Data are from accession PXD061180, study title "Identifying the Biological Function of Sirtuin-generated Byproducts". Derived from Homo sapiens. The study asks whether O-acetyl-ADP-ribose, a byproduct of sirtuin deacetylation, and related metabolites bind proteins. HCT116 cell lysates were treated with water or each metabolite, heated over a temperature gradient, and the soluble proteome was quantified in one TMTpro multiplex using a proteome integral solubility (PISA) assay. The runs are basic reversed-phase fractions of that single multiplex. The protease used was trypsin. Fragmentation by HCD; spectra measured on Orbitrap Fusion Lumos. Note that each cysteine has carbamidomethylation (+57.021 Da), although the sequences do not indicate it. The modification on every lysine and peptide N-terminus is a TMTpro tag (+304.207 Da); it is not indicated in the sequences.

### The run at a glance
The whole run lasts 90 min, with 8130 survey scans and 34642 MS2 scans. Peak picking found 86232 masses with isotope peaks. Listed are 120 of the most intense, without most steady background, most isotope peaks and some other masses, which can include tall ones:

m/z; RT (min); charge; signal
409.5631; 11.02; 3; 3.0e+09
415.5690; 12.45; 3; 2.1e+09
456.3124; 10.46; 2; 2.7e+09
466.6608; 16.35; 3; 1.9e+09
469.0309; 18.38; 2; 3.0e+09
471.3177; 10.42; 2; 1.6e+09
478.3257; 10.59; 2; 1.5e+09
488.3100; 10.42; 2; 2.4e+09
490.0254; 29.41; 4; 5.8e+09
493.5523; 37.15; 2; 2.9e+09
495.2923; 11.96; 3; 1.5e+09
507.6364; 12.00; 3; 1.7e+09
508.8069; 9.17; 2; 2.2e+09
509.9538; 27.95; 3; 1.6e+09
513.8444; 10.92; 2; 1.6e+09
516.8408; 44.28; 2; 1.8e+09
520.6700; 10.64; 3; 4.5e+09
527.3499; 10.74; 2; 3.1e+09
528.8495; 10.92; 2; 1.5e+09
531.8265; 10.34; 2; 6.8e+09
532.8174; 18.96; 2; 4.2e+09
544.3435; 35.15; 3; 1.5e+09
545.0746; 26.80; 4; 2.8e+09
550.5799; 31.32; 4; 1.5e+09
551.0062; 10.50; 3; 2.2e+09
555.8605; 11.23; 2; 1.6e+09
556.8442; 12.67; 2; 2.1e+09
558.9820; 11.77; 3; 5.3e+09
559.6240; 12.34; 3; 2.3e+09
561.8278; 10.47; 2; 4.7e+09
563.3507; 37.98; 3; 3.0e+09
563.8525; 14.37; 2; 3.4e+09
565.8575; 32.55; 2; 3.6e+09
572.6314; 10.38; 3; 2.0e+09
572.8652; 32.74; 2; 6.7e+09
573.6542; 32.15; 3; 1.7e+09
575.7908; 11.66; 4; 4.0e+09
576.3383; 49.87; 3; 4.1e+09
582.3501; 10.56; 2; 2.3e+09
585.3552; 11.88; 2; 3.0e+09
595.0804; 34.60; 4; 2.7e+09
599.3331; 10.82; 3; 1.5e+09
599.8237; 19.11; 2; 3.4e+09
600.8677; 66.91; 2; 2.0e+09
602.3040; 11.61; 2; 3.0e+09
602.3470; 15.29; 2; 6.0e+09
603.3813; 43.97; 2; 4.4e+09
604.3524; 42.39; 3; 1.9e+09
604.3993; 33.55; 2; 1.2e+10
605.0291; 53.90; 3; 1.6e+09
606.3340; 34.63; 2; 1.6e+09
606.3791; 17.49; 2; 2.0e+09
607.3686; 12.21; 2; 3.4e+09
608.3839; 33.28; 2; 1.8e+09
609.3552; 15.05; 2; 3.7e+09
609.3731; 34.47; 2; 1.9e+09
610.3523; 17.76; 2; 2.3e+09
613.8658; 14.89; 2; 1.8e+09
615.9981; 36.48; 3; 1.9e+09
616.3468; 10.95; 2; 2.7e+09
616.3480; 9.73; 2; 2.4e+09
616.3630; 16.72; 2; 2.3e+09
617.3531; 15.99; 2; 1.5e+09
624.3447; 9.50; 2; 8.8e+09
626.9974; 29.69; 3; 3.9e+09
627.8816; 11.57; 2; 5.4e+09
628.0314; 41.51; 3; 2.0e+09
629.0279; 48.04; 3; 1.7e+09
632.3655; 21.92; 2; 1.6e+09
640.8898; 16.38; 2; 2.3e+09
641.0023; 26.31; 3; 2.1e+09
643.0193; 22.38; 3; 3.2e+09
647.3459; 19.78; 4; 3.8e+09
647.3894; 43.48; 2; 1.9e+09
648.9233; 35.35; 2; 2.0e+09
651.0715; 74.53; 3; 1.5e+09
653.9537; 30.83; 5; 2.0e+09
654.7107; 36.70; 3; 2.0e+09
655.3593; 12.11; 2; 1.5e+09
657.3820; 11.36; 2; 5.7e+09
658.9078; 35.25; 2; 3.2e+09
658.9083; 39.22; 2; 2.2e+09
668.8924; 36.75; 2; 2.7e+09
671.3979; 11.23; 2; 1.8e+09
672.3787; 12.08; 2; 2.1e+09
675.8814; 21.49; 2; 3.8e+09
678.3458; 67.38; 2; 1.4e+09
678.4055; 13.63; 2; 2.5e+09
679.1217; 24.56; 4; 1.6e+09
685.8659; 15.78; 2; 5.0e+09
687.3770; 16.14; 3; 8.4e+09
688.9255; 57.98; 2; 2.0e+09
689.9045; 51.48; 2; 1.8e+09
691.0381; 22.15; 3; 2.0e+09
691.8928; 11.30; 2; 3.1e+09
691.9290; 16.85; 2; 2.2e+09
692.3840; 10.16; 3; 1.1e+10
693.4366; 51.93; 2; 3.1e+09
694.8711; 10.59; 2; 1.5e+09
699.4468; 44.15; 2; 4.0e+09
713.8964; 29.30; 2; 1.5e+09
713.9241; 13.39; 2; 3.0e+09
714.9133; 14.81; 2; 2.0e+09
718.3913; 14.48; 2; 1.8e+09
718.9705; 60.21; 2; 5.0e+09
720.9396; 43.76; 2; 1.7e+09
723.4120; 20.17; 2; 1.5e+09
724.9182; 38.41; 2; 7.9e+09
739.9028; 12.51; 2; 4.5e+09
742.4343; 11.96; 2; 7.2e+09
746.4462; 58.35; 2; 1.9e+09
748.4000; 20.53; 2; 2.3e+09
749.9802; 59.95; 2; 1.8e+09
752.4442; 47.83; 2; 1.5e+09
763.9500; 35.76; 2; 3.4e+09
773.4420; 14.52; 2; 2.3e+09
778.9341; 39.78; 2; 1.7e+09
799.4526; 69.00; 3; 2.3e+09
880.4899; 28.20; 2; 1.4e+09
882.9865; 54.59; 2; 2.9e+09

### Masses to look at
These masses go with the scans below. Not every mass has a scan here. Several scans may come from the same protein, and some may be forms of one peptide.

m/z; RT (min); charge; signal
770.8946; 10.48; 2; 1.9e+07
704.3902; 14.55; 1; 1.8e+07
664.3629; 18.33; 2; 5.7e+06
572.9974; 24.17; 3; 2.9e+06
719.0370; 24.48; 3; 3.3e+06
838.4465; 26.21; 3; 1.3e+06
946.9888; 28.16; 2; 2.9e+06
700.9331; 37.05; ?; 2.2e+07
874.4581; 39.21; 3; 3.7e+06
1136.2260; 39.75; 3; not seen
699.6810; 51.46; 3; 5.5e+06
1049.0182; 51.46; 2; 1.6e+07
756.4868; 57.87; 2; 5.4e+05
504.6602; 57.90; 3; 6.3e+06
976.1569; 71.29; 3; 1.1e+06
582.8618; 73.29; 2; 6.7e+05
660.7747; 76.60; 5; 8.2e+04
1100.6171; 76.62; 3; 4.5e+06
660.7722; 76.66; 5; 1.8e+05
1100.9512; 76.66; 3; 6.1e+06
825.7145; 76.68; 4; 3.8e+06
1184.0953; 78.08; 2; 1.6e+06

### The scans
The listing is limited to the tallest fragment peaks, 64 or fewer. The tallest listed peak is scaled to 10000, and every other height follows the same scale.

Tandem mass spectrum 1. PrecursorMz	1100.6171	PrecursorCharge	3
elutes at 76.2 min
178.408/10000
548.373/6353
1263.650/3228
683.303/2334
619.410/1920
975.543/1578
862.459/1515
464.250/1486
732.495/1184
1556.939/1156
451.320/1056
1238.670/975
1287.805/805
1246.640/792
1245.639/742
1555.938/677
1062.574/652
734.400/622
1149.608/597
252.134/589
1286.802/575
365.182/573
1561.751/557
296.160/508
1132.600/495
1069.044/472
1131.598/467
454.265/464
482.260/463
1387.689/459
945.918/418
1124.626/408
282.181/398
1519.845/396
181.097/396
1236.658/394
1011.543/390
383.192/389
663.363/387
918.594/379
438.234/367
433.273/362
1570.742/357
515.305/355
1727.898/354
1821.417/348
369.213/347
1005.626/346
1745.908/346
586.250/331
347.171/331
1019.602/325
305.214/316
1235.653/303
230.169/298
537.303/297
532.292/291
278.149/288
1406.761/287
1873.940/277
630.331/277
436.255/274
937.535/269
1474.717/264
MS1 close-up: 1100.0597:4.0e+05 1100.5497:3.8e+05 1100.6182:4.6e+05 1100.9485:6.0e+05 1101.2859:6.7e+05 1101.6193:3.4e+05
Peak identities:
int. PPT-H2O 278.149
int. PAL 282.181
int. PPT 296.160
intact tag 305.214
int. VPTA 369.213
int. PPTS 383.192
b1+ 433.273
int. PTAPA 438.234
y1+ 451.320
int. PPTSV 482.260
y2+ 548.373
y3+ 619.410
b3+ 663.363
y4+ 732.495
b4+ 734.400
b5+ 862.459
y6+ 918.594
b6+ 975.543
y7+ 1005.626
b7+ 1062.574
b8-H2O+ 1131.598
b8-H2O+ iso1 1132.600
b8+ 1149.608
a9+ 1235.653
a9+ iso1 1236.658
b9-H2O+ 1245.639
b9-H2O+ iso1 1246.640
b9+ 1263.650
y10+ 1286.802
y10+ iso1 1287.805
y13+ 1555.938
y13+ iso1 1556.939
Top candidate: QETAQISSNPPTSVPTAPALSSVIAPK
Match confidence: 99%
Protein: TOM1-like protein 1 (TOM1L1, O75674)

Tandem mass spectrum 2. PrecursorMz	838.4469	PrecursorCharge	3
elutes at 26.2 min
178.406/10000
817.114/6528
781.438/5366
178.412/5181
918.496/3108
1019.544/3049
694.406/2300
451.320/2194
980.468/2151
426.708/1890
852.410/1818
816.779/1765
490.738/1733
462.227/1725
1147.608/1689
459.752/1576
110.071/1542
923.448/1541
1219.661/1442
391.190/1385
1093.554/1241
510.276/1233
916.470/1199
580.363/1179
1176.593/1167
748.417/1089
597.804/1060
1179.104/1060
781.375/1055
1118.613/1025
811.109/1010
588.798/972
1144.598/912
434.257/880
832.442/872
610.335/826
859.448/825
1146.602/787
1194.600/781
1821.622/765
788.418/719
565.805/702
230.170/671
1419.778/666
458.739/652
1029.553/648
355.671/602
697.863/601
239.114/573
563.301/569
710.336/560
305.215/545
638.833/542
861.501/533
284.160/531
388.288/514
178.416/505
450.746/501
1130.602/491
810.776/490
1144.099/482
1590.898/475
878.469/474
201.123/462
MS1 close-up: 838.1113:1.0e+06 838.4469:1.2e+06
Peak identities:
immonium H 110.071
int. TV 201.123
int. TH 239.114
intact tag 305.215
b1+ 434.257
y5-H2O++ 450.746
y1+ 451.320
y5++ 459.752
y6++ 510.276
b2+ 563.301
y2+ 580.363
y8++ 610.335
y3+ 694.406
b3+ 710.336
b4+ 781.375
y4+ 781.438
precursor-CH4SO+++ 816.779
precursor-CH4SO+++ iso1 817.114
precursor-NH3+++ 832.442
b5+ 852.410
b6-CH4SO+ 859.448
b7-CH4SO+ 916.470
y5+ 918.496
b6+ 923.448
b7+ 980.468
y6+ 1019.544
b8-CH4SO+ 1029.553
b8+ 1093.554
y7+ 1118.613
b9-CH4SO+ 1130.602
b9-H2O+ 1176.593
b9+ 1194.600
y8+ 1219.661
y10+ 1419.778
Top candidate: EEM[Oxidation]AAAGLTVTVTHSNEK selected as M+1
Match confidence: 99%
Protein: BAG family molecular chaperone regulator 1 (BAG1, Q99933)

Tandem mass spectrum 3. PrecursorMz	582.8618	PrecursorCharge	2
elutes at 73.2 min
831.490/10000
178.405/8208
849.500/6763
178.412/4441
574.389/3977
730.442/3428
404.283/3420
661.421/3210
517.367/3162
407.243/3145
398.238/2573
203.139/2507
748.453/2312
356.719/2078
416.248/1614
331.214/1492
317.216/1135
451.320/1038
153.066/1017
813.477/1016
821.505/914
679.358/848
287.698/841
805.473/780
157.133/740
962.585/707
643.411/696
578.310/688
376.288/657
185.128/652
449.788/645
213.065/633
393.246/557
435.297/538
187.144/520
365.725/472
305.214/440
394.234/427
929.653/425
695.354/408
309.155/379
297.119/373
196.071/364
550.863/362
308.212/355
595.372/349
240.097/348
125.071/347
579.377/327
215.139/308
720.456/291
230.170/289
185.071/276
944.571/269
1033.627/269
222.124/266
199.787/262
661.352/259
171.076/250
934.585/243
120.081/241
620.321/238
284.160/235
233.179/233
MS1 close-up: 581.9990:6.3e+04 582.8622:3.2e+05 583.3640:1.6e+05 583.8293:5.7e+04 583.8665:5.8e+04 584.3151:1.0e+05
Peak identities:
y2-H2O+ 185.128
int. TL-CO 187.144
y2+ 203.139
int. TL 215.139
intact tag 305.214
a1+ 376.288
b1+ 404.283
b2+ 517.367
b3+ 574.389
b4-H2O+ 643.411
b4+ 661.421
a5+ 720.456
b5-H2O+ 730.442
b5+ 748.453
a6+ 821.505
b6-H2O+ 831.490
b6+ 849.500
a7+ 934.585
b7-H2O+ 944.571
b7+ 962.585
b8+ 1033.627
Top candidate: VIGSSTLAL
Match confidence: 99%
Protein: Inositol monophosphatase 2 (IMPA2, O14732)

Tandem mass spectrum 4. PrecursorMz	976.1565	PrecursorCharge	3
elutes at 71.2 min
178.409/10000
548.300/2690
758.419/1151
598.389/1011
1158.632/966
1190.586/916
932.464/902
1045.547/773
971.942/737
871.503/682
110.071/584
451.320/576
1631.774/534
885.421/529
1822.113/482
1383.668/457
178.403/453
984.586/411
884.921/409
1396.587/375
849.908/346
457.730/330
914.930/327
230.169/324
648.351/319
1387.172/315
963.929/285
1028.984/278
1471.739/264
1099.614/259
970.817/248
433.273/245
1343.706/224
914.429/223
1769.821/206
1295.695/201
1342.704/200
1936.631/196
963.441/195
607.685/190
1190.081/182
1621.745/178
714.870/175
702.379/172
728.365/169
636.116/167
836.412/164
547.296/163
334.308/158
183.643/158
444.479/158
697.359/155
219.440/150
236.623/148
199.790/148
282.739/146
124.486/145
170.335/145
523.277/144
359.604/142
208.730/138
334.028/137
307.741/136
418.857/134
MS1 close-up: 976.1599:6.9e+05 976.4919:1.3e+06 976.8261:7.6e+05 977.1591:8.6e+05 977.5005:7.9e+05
Peak identities:
immonium H 110.071
b1+ 433.273
y1+ 451.320
b2+ 548.300
y2+ 598.389
b9++ 648.351
b4+ 702.379
b10++ 728.365
y3+ 758.419
b12++ 849.908
y4+ 871.503
y11++ 884.921
y11++ iso1 885.421
b13++ 914.429
b13++ iso1 914.930
b6+ 932.464
b14++ 971.942
y5+ 984.586
b7+ 1045.547
y6+ 1099.614
b8+ 1158.632
y17++ 1190.081
b9+ 1295.695
y8+ 1342.704
y8+ iso1 1343.706
y9+ 1471.739
y10+ 1631.774
Top candidate: QDPGTELLHCENEDLICFK
Match confidence: 99%
Protein: Adenosine 5'-monophosphoramidase HINT3 (HINT3, Q9NQE9)

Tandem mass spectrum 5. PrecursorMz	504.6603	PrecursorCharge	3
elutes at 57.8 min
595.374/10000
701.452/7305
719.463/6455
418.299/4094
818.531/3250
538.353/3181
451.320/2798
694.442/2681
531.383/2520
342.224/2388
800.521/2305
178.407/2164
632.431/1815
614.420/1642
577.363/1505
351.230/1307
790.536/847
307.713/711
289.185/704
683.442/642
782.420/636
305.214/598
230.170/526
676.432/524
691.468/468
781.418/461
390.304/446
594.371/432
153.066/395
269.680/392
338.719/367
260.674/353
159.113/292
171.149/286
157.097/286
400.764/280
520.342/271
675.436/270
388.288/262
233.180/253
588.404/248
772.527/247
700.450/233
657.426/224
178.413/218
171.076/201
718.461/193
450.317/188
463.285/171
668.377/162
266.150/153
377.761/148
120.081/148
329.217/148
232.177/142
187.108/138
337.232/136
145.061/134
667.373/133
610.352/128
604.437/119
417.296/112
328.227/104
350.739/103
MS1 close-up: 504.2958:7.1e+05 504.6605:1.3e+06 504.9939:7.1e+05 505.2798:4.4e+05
Peak identities:
int. GS 145.061
int. VG 157.097
int. SV-CO 159.113
int. SV 187.108
y2-H2O++ 260.674
y2++ 269.680
y3-H2O++ 289.185
intact tag 305.214
y4-H2O++ 338.719
a1+ 390.304
b1+ 418.299
y1+ 451.320
y2-H2O+ 520.342
b2+ 531.383
y2+ 538.353
y3-H2O+ 577.363
y3+ 595.374
a3+ 604.437
b3-H2O+ 614.420
b3+ 632.431
y4-H2O+ 676.432
a4+ 691.468
y4+ 694.442
b4-H2O+ 701.452
b4+ 719.463
a5+ 790.536
b5-H2O+ 800.521
b5+ 818.531
Top candidate: ILTSVVGSK
Match confidence: 99%
Protein: Ataxin-2 (ATXN2, Q99700)

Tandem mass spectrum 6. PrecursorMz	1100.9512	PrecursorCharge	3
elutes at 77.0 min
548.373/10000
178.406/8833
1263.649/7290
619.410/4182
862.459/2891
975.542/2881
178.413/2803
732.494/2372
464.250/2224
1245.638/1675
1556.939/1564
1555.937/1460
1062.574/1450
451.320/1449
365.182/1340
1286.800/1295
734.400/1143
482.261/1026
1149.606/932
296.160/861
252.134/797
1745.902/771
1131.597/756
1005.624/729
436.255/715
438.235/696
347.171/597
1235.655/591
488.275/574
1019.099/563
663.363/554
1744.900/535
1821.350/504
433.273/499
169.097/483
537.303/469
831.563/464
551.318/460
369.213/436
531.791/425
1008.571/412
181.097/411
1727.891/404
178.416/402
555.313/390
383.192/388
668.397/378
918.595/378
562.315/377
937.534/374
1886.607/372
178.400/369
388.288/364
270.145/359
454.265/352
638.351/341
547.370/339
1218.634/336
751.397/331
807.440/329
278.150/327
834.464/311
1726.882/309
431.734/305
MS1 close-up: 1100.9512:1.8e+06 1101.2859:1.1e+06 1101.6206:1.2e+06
Peak identities:
int. AP 169.097
int. PTA-H2O 252.134
int. PTA 270.145
int. PPT-H2O 278.150
int. PPT 296.160
int. VPTA 369.213
int. PPTS 383.192
b1+ 433.273
int. PTAPA 438.235
y1+ 451.320
int. PPTSV 482.261
y2+ 548.373
int. PTAPAL 551.318
int. PALSSV 555.313
b2+ 562.315
y3+ 619.410
b3+ 663.363
y4+ 732.494
b4+ 734.400
y5+ 831.563
a5+ 834.464
b5+ 862.459
y6+ 918.595
b6+ 975.542
y7+ 1005.624
y18++ 1019.099
b7+ 1062.574
b8-H2O+ 1131.597
b8+ 1149.606
a9+ 1235.655
b9-H2O+ 1245.638
b9+ 1263.649
y10+ 1286.800
y13+ 1555.937
y13+ iso1 1556.939
b14-H2O+ 1726.882
b14-NH3+ 1727.891
b14+ 1744.900
b14+ iso1 1745.902
Top candidate: QETAQISSNPPTSVPTAPALSSVIAPK selected as M+1
Match confidence: 99%
Protein: TOM1-like protein 1 (TOM1L1, O75674)

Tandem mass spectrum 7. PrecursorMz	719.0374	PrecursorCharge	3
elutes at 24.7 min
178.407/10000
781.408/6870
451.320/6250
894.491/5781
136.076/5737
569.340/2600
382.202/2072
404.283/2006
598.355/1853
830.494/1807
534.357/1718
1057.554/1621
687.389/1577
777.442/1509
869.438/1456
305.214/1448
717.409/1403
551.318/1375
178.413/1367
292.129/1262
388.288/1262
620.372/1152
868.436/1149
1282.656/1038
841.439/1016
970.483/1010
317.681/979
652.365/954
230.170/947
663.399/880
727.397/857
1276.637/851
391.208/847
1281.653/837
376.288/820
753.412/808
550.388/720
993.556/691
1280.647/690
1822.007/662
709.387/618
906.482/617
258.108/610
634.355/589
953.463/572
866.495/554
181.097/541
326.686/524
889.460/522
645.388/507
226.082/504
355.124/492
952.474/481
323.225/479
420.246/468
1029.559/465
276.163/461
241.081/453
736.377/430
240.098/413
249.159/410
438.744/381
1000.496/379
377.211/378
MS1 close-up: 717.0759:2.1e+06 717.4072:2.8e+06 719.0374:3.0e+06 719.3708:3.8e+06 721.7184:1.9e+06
Peak identities:
immonium Y 136.076
int. QE-H2O 240.098
int. QE 258.108
int. YQ 292.129
intact tag 305.214
a1+ 376.288
b1+ 404.283
y1+ 451.320
y2-CH4SO+ 534.357
b2+ 551.318
y2+ 598.355
b3-H2O+ 634.355
b3+ 652.365
y3-CH4SO+ 663.399
y3-H2O+ 709.387
b4-CH4SO+ 717.409
y3+ 727.397
a4+ 753.412
y4-CH4SO+ 777.442
b4+ 781.408
b5-CH4SO+ 830.494
y4+ 841.439
a5+ 866.495
b5+ 894.491
y5-CH4SO+ 906.482
y5-H2O+ 952.474
y5-NH3+ 953.463
y5+ 970.483
b6-CH4SO+ 993.556
a6+ 1029.559
b6+ 1057.554
Top candidate: VM[Oxidation]TELYQENEM[Oxidation]K
Match confidence: 99%
Protein: Melanoma inhibitory activity protein 2 (MIA2, Q96PC5) (or a close relative)

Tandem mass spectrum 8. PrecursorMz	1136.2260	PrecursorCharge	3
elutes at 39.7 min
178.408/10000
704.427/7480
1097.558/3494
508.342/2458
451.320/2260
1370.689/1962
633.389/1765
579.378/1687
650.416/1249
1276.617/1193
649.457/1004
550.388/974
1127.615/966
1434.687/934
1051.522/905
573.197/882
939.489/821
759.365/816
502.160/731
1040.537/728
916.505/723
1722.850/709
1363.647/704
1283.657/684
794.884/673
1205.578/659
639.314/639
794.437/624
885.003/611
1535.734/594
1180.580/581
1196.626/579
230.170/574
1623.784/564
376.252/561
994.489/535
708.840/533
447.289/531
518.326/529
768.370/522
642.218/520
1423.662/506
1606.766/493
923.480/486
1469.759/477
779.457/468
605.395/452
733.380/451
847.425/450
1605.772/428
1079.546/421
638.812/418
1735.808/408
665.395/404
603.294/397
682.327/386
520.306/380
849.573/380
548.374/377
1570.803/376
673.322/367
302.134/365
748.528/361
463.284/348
Peak identities:
int. TAE 302.134
y1+ 451.320
b2+ 463.284
int. PDCE 502.160
y2+ 508.342
b3+ 520.306
int. PDCEA 573.197
y3+ 579.378
a4+ 605.395
b4+ 633.389
y4+ 650.416
b5+ 704.427
y5+ 779.457
b7+ 916.505
y6+ 939.489
y7+ 1040.537
y8-H2O+ 1079.546
y8+ 1097.558
y9+ 1196.626
b9+ 1205.578
b10+ 1276.617
y10+ 1283.657
b11+ 1363.647
y11+ 1370.689
b12+ 1434.687
y12+ 1469.759
b13+ 1535.734
y13+ 1570.803
b14+ 1606.766
b15+ 1735.808
Top candidate: SAGLAPDCEASATAETTVSSVGTCEAAGK
Match confidence: 99%
Protein: Adenosine 5'-monophosphoramidase HINT3 (HINT3, Q9NQE9)

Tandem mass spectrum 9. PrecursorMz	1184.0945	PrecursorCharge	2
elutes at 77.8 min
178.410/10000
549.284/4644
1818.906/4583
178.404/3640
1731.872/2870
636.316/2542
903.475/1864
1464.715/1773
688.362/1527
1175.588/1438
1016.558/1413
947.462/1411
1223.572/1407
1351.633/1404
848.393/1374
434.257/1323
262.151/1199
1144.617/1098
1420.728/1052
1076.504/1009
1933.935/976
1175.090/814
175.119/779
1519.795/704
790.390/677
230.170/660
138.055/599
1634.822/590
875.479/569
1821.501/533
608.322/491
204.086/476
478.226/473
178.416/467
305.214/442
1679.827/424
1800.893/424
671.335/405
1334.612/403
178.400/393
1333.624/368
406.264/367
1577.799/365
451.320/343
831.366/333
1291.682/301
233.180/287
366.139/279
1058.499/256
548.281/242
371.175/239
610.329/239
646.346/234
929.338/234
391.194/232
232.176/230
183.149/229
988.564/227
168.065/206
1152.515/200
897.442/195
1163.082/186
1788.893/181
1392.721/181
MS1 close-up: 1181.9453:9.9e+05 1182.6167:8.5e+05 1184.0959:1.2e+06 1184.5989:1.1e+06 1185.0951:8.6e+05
Peak identities:
y1+ 175.119
y2+ 262.151
intact tag 305.214
int. CPL 371.175
y3+ 391.194
a1+ 406.264
b1+ 434.257
y4+ 478.226
b2+ 549.284
a3+ 608.322
b3+ 636.316
y6-NH3+ 671.335
y6+ 688.362
b5+ 790.390
y7-NH3+ 831.366
y7+ 848.393
a6+ 875.479
b6+ 903.475
y8+ 947.462
a7+ 988.564
b7+ 1016.558
y9-H2O+ 1058.499
y9+ 1076.504
b8+ 1144.617
precursor-H2O++ 1175.090
precursor-NH3++ 1175.588
y10+ 1223.572
b9+ 1291.682
y11-H2O+ 1333.624
y11-NH3+ 1334.612
y11+ 1351.633
b10+ 1420.728
y12+ 1464.715
b11+ 1519.795
y13+ 1577.799
y14+ 1634.822
b12+ 1679.827
y15+ 1731.872
y16-H2O+ 1800.893
y16+ 1818.906
y17+ 1933.935
Top candidate: EDSPGLLQFEVCPLSESR
Match confidence: 99%
Protein: Mediator of RNA polymerase II transcription subunit 1 (MED1, Q15648)

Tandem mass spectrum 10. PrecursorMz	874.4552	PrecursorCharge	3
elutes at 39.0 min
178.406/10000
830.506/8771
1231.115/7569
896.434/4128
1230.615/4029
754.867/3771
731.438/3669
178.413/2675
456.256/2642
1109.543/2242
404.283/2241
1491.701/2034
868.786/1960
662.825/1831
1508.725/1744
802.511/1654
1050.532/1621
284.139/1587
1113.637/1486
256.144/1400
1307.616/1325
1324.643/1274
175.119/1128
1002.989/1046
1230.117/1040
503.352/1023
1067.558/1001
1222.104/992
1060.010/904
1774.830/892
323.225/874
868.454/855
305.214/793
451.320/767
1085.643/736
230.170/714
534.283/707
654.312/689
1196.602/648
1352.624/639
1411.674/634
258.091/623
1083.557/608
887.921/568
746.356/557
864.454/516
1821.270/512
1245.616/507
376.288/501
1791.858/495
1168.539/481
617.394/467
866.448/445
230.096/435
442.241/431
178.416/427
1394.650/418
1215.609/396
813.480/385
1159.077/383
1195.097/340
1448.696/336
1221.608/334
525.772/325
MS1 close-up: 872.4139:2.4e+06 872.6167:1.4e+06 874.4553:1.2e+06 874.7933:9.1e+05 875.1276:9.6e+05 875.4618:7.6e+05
Peak identities:
y1+ 175.119
int. PC-CO 230.096
int. PW-CO 256.144
int. PC 258.091
int. PW 284.139
intact tag 305.214
a1+ 376.288
b1+ 404.283
y8++ 442.241
y4+ 456.256
b2+ 503.352
y10-NH3++ 525.772
y10++ 534.283
b3+ 617.394
y12-NH3++ 654.312
y12++ 662.825
b5+ 731.438
y14-NH3++ 746.356
y14++ 754.867
a6+ 802.511
b6-NH3+ 813.480
b6+ 830.506
y8-NH3+ 866.448
precursor-H2O+++ 868.454
precursor-NH3+++ 868.786
y16-NH3++ 887.921
y16++ 896.434
y19++ 1002.989
y10-NH3+ 1050.532
y20++ 1060.010
y10+ 1067.558
b18++ 1083.557
a8+ 1085.643
y21++ 1109.543
b8+ 1113.637
b21-NH3++ 1215.609
y12-NH3+ 1307.616
y12+ 1324.643
y13-NH3+ 1394.650
y13+ 1411.674
y14-NH3+ 1491.701
y14+ 1508.725
y16-NH3+ 1774.830
y16+ 1791.858
Top candidate: VVNGGVPWPSPCPSPSSRPPSR
Match confidence: 99%
Protein: Ataxin-2 (ATXN2, Q99700)

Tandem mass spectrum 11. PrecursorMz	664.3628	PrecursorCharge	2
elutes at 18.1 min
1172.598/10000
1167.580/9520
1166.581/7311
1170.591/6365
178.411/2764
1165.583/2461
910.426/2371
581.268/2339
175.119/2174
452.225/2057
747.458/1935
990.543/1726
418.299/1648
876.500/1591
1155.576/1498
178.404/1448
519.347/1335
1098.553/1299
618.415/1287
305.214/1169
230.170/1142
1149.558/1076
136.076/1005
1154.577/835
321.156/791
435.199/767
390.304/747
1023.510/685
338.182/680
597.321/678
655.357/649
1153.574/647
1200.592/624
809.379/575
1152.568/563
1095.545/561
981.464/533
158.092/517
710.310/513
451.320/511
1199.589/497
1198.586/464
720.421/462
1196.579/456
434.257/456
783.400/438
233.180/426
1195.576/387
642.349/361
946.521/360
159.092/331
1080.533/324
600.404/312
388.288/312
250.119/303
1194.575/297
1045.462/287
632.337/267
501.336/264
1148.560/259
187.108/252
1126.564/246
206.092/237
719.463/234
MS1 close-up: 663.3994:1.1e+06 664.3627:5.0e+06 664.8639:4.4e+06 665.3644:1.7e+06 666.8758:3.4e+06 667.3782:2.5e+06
Peak identities:
immonium Y 136.076
y1-NH3+ 158.092
y1+ 175.119
intact tag 305.214
y2-NH3+ 321.156
y2+ 338.182
a1+ 390.304
b1+ 418.299
y3-NH3+ 435.199
y3+ 452.225
b2-H2O+ 501.336
b2+ 519.347
y4+ 581.268
b3-H2O+ 600.404
b3+ 618.415
precursor-H2O++ 655.357
y5+ 710.310
a4+ 719.463
b4+ 747.458
y6+ 809.379
b5+ 876.500
y7+ 910.426
b6+ 990.543
Top candidate: LTVEENYR
Match confidence: 99%
Protein: Melanoma inhibitory activity protein 2 (MIA2, Q96PC5) (or a close relative)

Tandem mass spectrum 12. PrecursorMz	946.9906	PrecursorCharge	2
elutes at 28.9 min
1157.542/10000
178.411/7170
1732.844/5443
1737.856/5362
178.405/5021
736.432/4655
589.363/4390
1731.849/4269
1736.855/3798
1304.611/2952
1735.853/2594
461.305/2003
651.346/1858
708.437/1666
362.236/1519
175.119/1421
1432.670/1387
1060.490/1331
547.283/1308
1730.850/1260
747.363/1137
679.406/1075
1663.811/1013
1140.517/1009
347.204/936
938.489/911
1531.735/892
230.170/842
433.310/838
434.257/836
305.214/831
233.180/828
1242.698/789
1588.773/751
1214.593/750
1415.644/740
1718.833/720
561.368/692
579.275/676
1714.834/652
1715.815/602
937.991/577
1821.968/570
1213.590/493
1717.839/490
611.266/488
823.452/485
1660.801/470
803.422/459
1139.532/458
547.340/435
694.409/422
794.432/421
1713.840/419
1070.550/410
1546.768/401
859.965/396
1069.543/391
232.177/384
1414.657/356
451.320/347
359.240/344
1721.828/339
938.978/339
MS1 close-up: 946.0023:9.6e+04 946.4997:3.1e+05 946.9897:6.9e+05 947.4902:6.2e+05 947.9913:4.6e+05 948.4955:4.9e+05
Peak identities:
y1+ 175.119
intact tag 305.214
y3+ 347.204
b1+ 362.236
a2+ 433.310
b2+ 461.305
y5+ 547.283
a3+ 561.368
y11++ 579.275
b3+ 589.363
int. PPSEAE 611.266
a4+ 708.437
b4+ 736.432
y7+ 747.363
precursor-H2O++ 937.991
precursor-H2O++ iso1 938.489
y10+ 1060.490
y11-H2O+ 1139.532
y11-NH3+ 1140.517
y11+ 1157.542
y12+ 1304.611
y13-H2O+ 1414.657
y13-NH3+ 1415.644
y13+ 1432.670
y14+ 1531.735
b12+ 1546.768
Top candidate: GVQFPPSEAEAETAR
Match confidence: 99%
Protein: TOM1-like protein 1 (TOM1L1, O75674)

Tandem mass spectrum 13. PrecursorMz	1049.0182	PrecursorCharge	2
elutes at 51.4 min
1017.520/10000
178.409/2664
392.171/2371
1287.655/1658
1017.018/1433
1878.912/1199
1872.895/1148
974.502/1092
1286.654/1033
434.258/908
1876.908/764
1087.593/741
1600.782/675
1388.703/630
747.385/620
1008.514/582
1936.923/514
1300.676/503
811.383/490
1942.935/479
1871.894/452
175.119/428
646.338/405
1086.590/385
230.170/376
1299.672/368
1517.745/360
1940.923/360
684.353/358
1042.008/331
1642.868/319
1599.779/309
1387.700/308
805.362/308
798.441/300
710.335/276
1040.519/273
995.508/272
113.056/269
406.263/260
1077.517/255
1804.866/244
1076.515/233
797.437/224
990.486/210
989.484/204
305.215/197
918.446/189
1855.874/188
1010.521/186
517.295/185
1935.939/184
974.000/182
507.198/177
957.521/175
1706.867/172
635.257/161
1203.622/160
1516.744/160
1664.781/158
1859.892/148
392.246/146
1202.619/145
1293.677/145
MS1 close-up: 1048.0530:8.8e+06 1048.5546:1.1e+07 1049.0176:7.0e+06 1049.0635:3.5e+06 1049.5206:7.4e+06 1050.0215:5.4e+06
Peak identities:
y1+ 175.119
intact tag 305.215
y3+ 392.171
a1+ 406.263
b1+ 434.258
y4+ 507.198
b2-CH4SO+ 517.295
y5+ 635.257
b3-CH4SO+ 646.338
b3+ 710.335
b4-CH4SO+ 747.385
y7+ 805.362
b4+ 811.383
y8+ 918.446
b6-CH4SO+ 957.521
y9+ 989.484
y9+ iso1 990.486
precursor-CH4SO++ 1017.018
y10+ 1076.515
y10+ iso1 1077.517
y12+ 1286.654
y13+ 1387.700
y14+ 1516.744
y15-CH4SO+ 1599.779
Top candidate: EM[Oxidation]ETPLSALGIQDGCR
Match confidence: 99%
Protein: BAG family molecular chaperone regulator 1 (BAG1, Q99933)

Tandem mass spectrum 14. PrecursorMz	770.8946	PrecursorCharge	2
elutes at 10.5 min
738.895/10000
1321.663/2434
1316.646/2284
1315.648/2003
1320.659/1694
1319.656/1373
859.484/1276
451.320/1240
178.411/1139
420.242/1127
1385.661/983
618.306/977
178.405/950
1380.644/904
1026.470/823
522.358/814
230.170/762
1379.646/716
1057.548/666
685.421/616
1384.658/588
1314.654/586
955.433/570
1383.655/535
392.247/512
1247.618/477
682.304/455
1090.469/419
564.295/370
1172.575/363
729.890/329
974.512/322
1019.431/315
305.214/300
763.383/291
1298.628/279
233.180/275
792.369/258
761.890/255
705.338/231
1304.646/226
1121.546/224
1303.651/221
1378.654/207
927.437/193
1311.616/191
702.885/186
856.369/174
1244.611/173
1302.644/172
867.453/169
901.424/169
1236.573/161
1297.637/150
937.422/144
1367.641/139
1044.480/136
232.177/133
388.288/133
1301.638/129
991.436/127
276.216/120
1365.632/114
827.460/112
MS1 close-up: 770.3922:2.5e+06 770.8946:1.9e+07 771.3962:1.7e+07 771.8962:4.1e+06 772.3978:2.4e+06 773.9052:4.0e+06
Peak identities:
intact tag 305.214
a1+ 392.247
b1+ 420.242
y1+ 451.320
y2+ 522.358
b3-CH4SO+ 618.306
b3+ 682.304
y3+ 685.421
b4-CH4SO+ 705.338
precursor-CH4SO++ 738.895
precursor-H2O++ 761.890
b5-CH4SO+ 792.369
b5+ 856.369
y5+ 859.484
b6-CH4SO+ 955.433
y6+ 974.512
a6+ 991.436
b6+ 1019.431
b7-CH4SO+ 1026.470
y7-CH4SO+ 1057.548
b7+ 1090.469
y7+ 1121.546
Top candidate: DM[Oxidation]DSSYAK
Match confidence: 99%
Protein: Ataxin-2 (ATXN2, Q99700)

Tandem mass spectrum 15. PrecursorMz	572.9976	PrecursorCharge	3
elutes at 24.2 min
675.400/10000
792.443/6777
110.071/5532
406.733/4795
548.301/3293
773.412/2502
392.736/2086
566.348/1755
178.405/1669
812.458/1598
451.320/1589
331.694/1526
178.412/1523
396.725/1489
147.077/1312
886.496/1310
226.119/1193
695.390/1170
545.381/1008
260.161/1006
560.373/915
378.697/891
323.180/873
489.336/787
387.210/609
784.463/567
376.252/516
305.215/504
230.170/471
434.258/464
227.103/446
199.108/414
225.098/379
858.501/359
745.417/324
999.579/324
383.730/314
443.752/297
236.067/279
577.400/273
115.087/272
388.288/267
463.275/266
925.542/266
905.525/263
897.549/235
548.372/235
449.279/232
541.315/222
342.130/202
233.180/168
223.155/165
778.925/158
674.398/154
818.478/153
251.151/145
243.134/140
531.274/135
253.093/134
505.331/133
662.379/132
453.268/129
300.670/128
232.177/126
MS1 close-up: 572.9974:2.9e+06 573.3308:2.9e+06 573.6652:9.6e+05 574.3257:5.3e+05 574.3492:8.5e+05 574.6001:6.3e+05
Peak identities:
immonium H 110.071
int. PE-CO 199.108
int. HL-CO 223.155
int. DH-CO 225.098
int. PE 227.103
int. HL 251.151
int. DH 253.093
intact tag 305.215
int. PED 342.130
b1+ 376.252
y4++ 396.725
b5++ 406.733
y1+ 451.320
y5++ 453.268
b6++ 463.275
b2+ 489.336
b3+ 560.373
y2+ 566.348
b4+ 675.400
y3+ 695.390
a5+ 784.463
y4+ 792.443
b5+ 812.458
a6+ 897.549
y5+ 905.525
b6+ 925.542
Top candidate: ALADHLPEDK
Match confidence: 99%
Protein: GPI-anchor transamidase component PIGS (PIGS, Q96S52)

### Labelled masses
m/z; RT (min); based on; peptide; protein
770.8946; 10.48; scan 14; DM[Oxidation]DSSYAK; ATXN2
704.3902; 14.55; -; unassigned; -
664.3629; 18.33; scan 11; LTVEENYR; MIA2 (or a close relative)
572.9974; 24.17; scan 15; ALADHLPEDK; PIGS
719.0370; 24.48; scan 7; VM[Oxidation]TELYQENEM[Oxidation]K; MIA2 (or a close relative)
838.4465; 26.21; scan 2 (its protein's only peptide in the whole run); EEM[Oxidation]AAAGLTVTVTHSNEK selected as M+1; BAG1 (rests on one peptide)
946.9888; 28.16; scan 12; GVQFPPSEAEAETAR; TOM1L1
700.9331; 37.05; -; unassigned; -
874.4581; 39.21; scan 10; VVNGGVPWPSPCPSPSSRPPSR; ATXN2
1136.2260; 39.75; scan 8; SAGLAPDCEASATAETTVSSVGTCEAAGK; HINT3
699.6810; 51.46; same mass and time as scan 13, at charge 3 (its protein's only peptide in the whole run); EM[Oxidation]ETPLSALGIQDGCR; BAG1 (rests on one peptide)
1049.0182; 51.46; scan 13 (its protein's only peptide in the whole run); EM[Oxidation]ETPLSALGIQDGCR; BAG1 (rests on one peptide)
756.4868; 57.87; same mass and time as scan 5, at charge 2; ILTSVVGSK; ATXN2
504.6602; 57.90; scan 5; ILTSVVGSK; ATXN2
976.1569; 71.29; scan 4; QDPGTELLHCENEDLICFK; HINT3
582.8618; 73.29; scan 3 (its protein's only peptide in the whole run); VIGSSTLAL; IMPA2 (rests on one peptide)
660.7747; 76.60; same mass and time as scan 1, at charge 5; QETAQISSNPPTSVPTAPALSSVIAPK; TOM1L1
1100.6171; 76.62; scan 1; QETAQISSNPPTSVPTAPALSSVIAPK; TOM1L1
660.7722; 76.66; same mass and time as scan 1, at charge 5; QETAQISSNPPTSVPTAPALSSVIAPK; TOM1L1
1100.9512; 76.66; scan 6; QETAQISSNPPTSVPTAPALSSVIAPK selected as M+1; TOM1L1
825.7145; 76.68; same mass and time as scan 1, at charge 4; QETAQISSNPPTSVPTAPALSSVIAPK; TOM1L1
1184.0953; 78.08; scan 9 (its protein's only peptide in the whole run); EDSPGLLQFEVCPLSESR; MED1 (rests on one peptide)

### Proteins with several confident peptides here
- Scans 1, 6 and 12: 2 peptides of TOM1-like protein 1 (TOM1L1, O75674). These scans cover residues 150-191 of its 476 residues.
- Scans 2 and 13: 2 peptides of BAG family molecular chaperone regulator 1 (BAG1, Q99933). These scans cover residues 137-154 and 199-214 of its 345 residues.
- Scans 4 and 8: 2 peptides of Adenosine 5'-monophosphoramidase HINT3 (HINT3, Q9NQE9). These scans cover residues 9-37 and 57-75 of its 182 residues.
- Scans 5, 10 and 14: 3 peptides of Ataxin-2 (ATXN2, Q99700). These scans cover residues 271-279, 342-349 and 545-566 of its 1313 residues.
- Scans 7 and 11: 2 peptides of Melanoma inhibitory activity protein 2 (MIA2, Q96PC5). These scans cover residues 992-1003 and 1008-1015 of its 1412 residues. Each could also come from a close relative.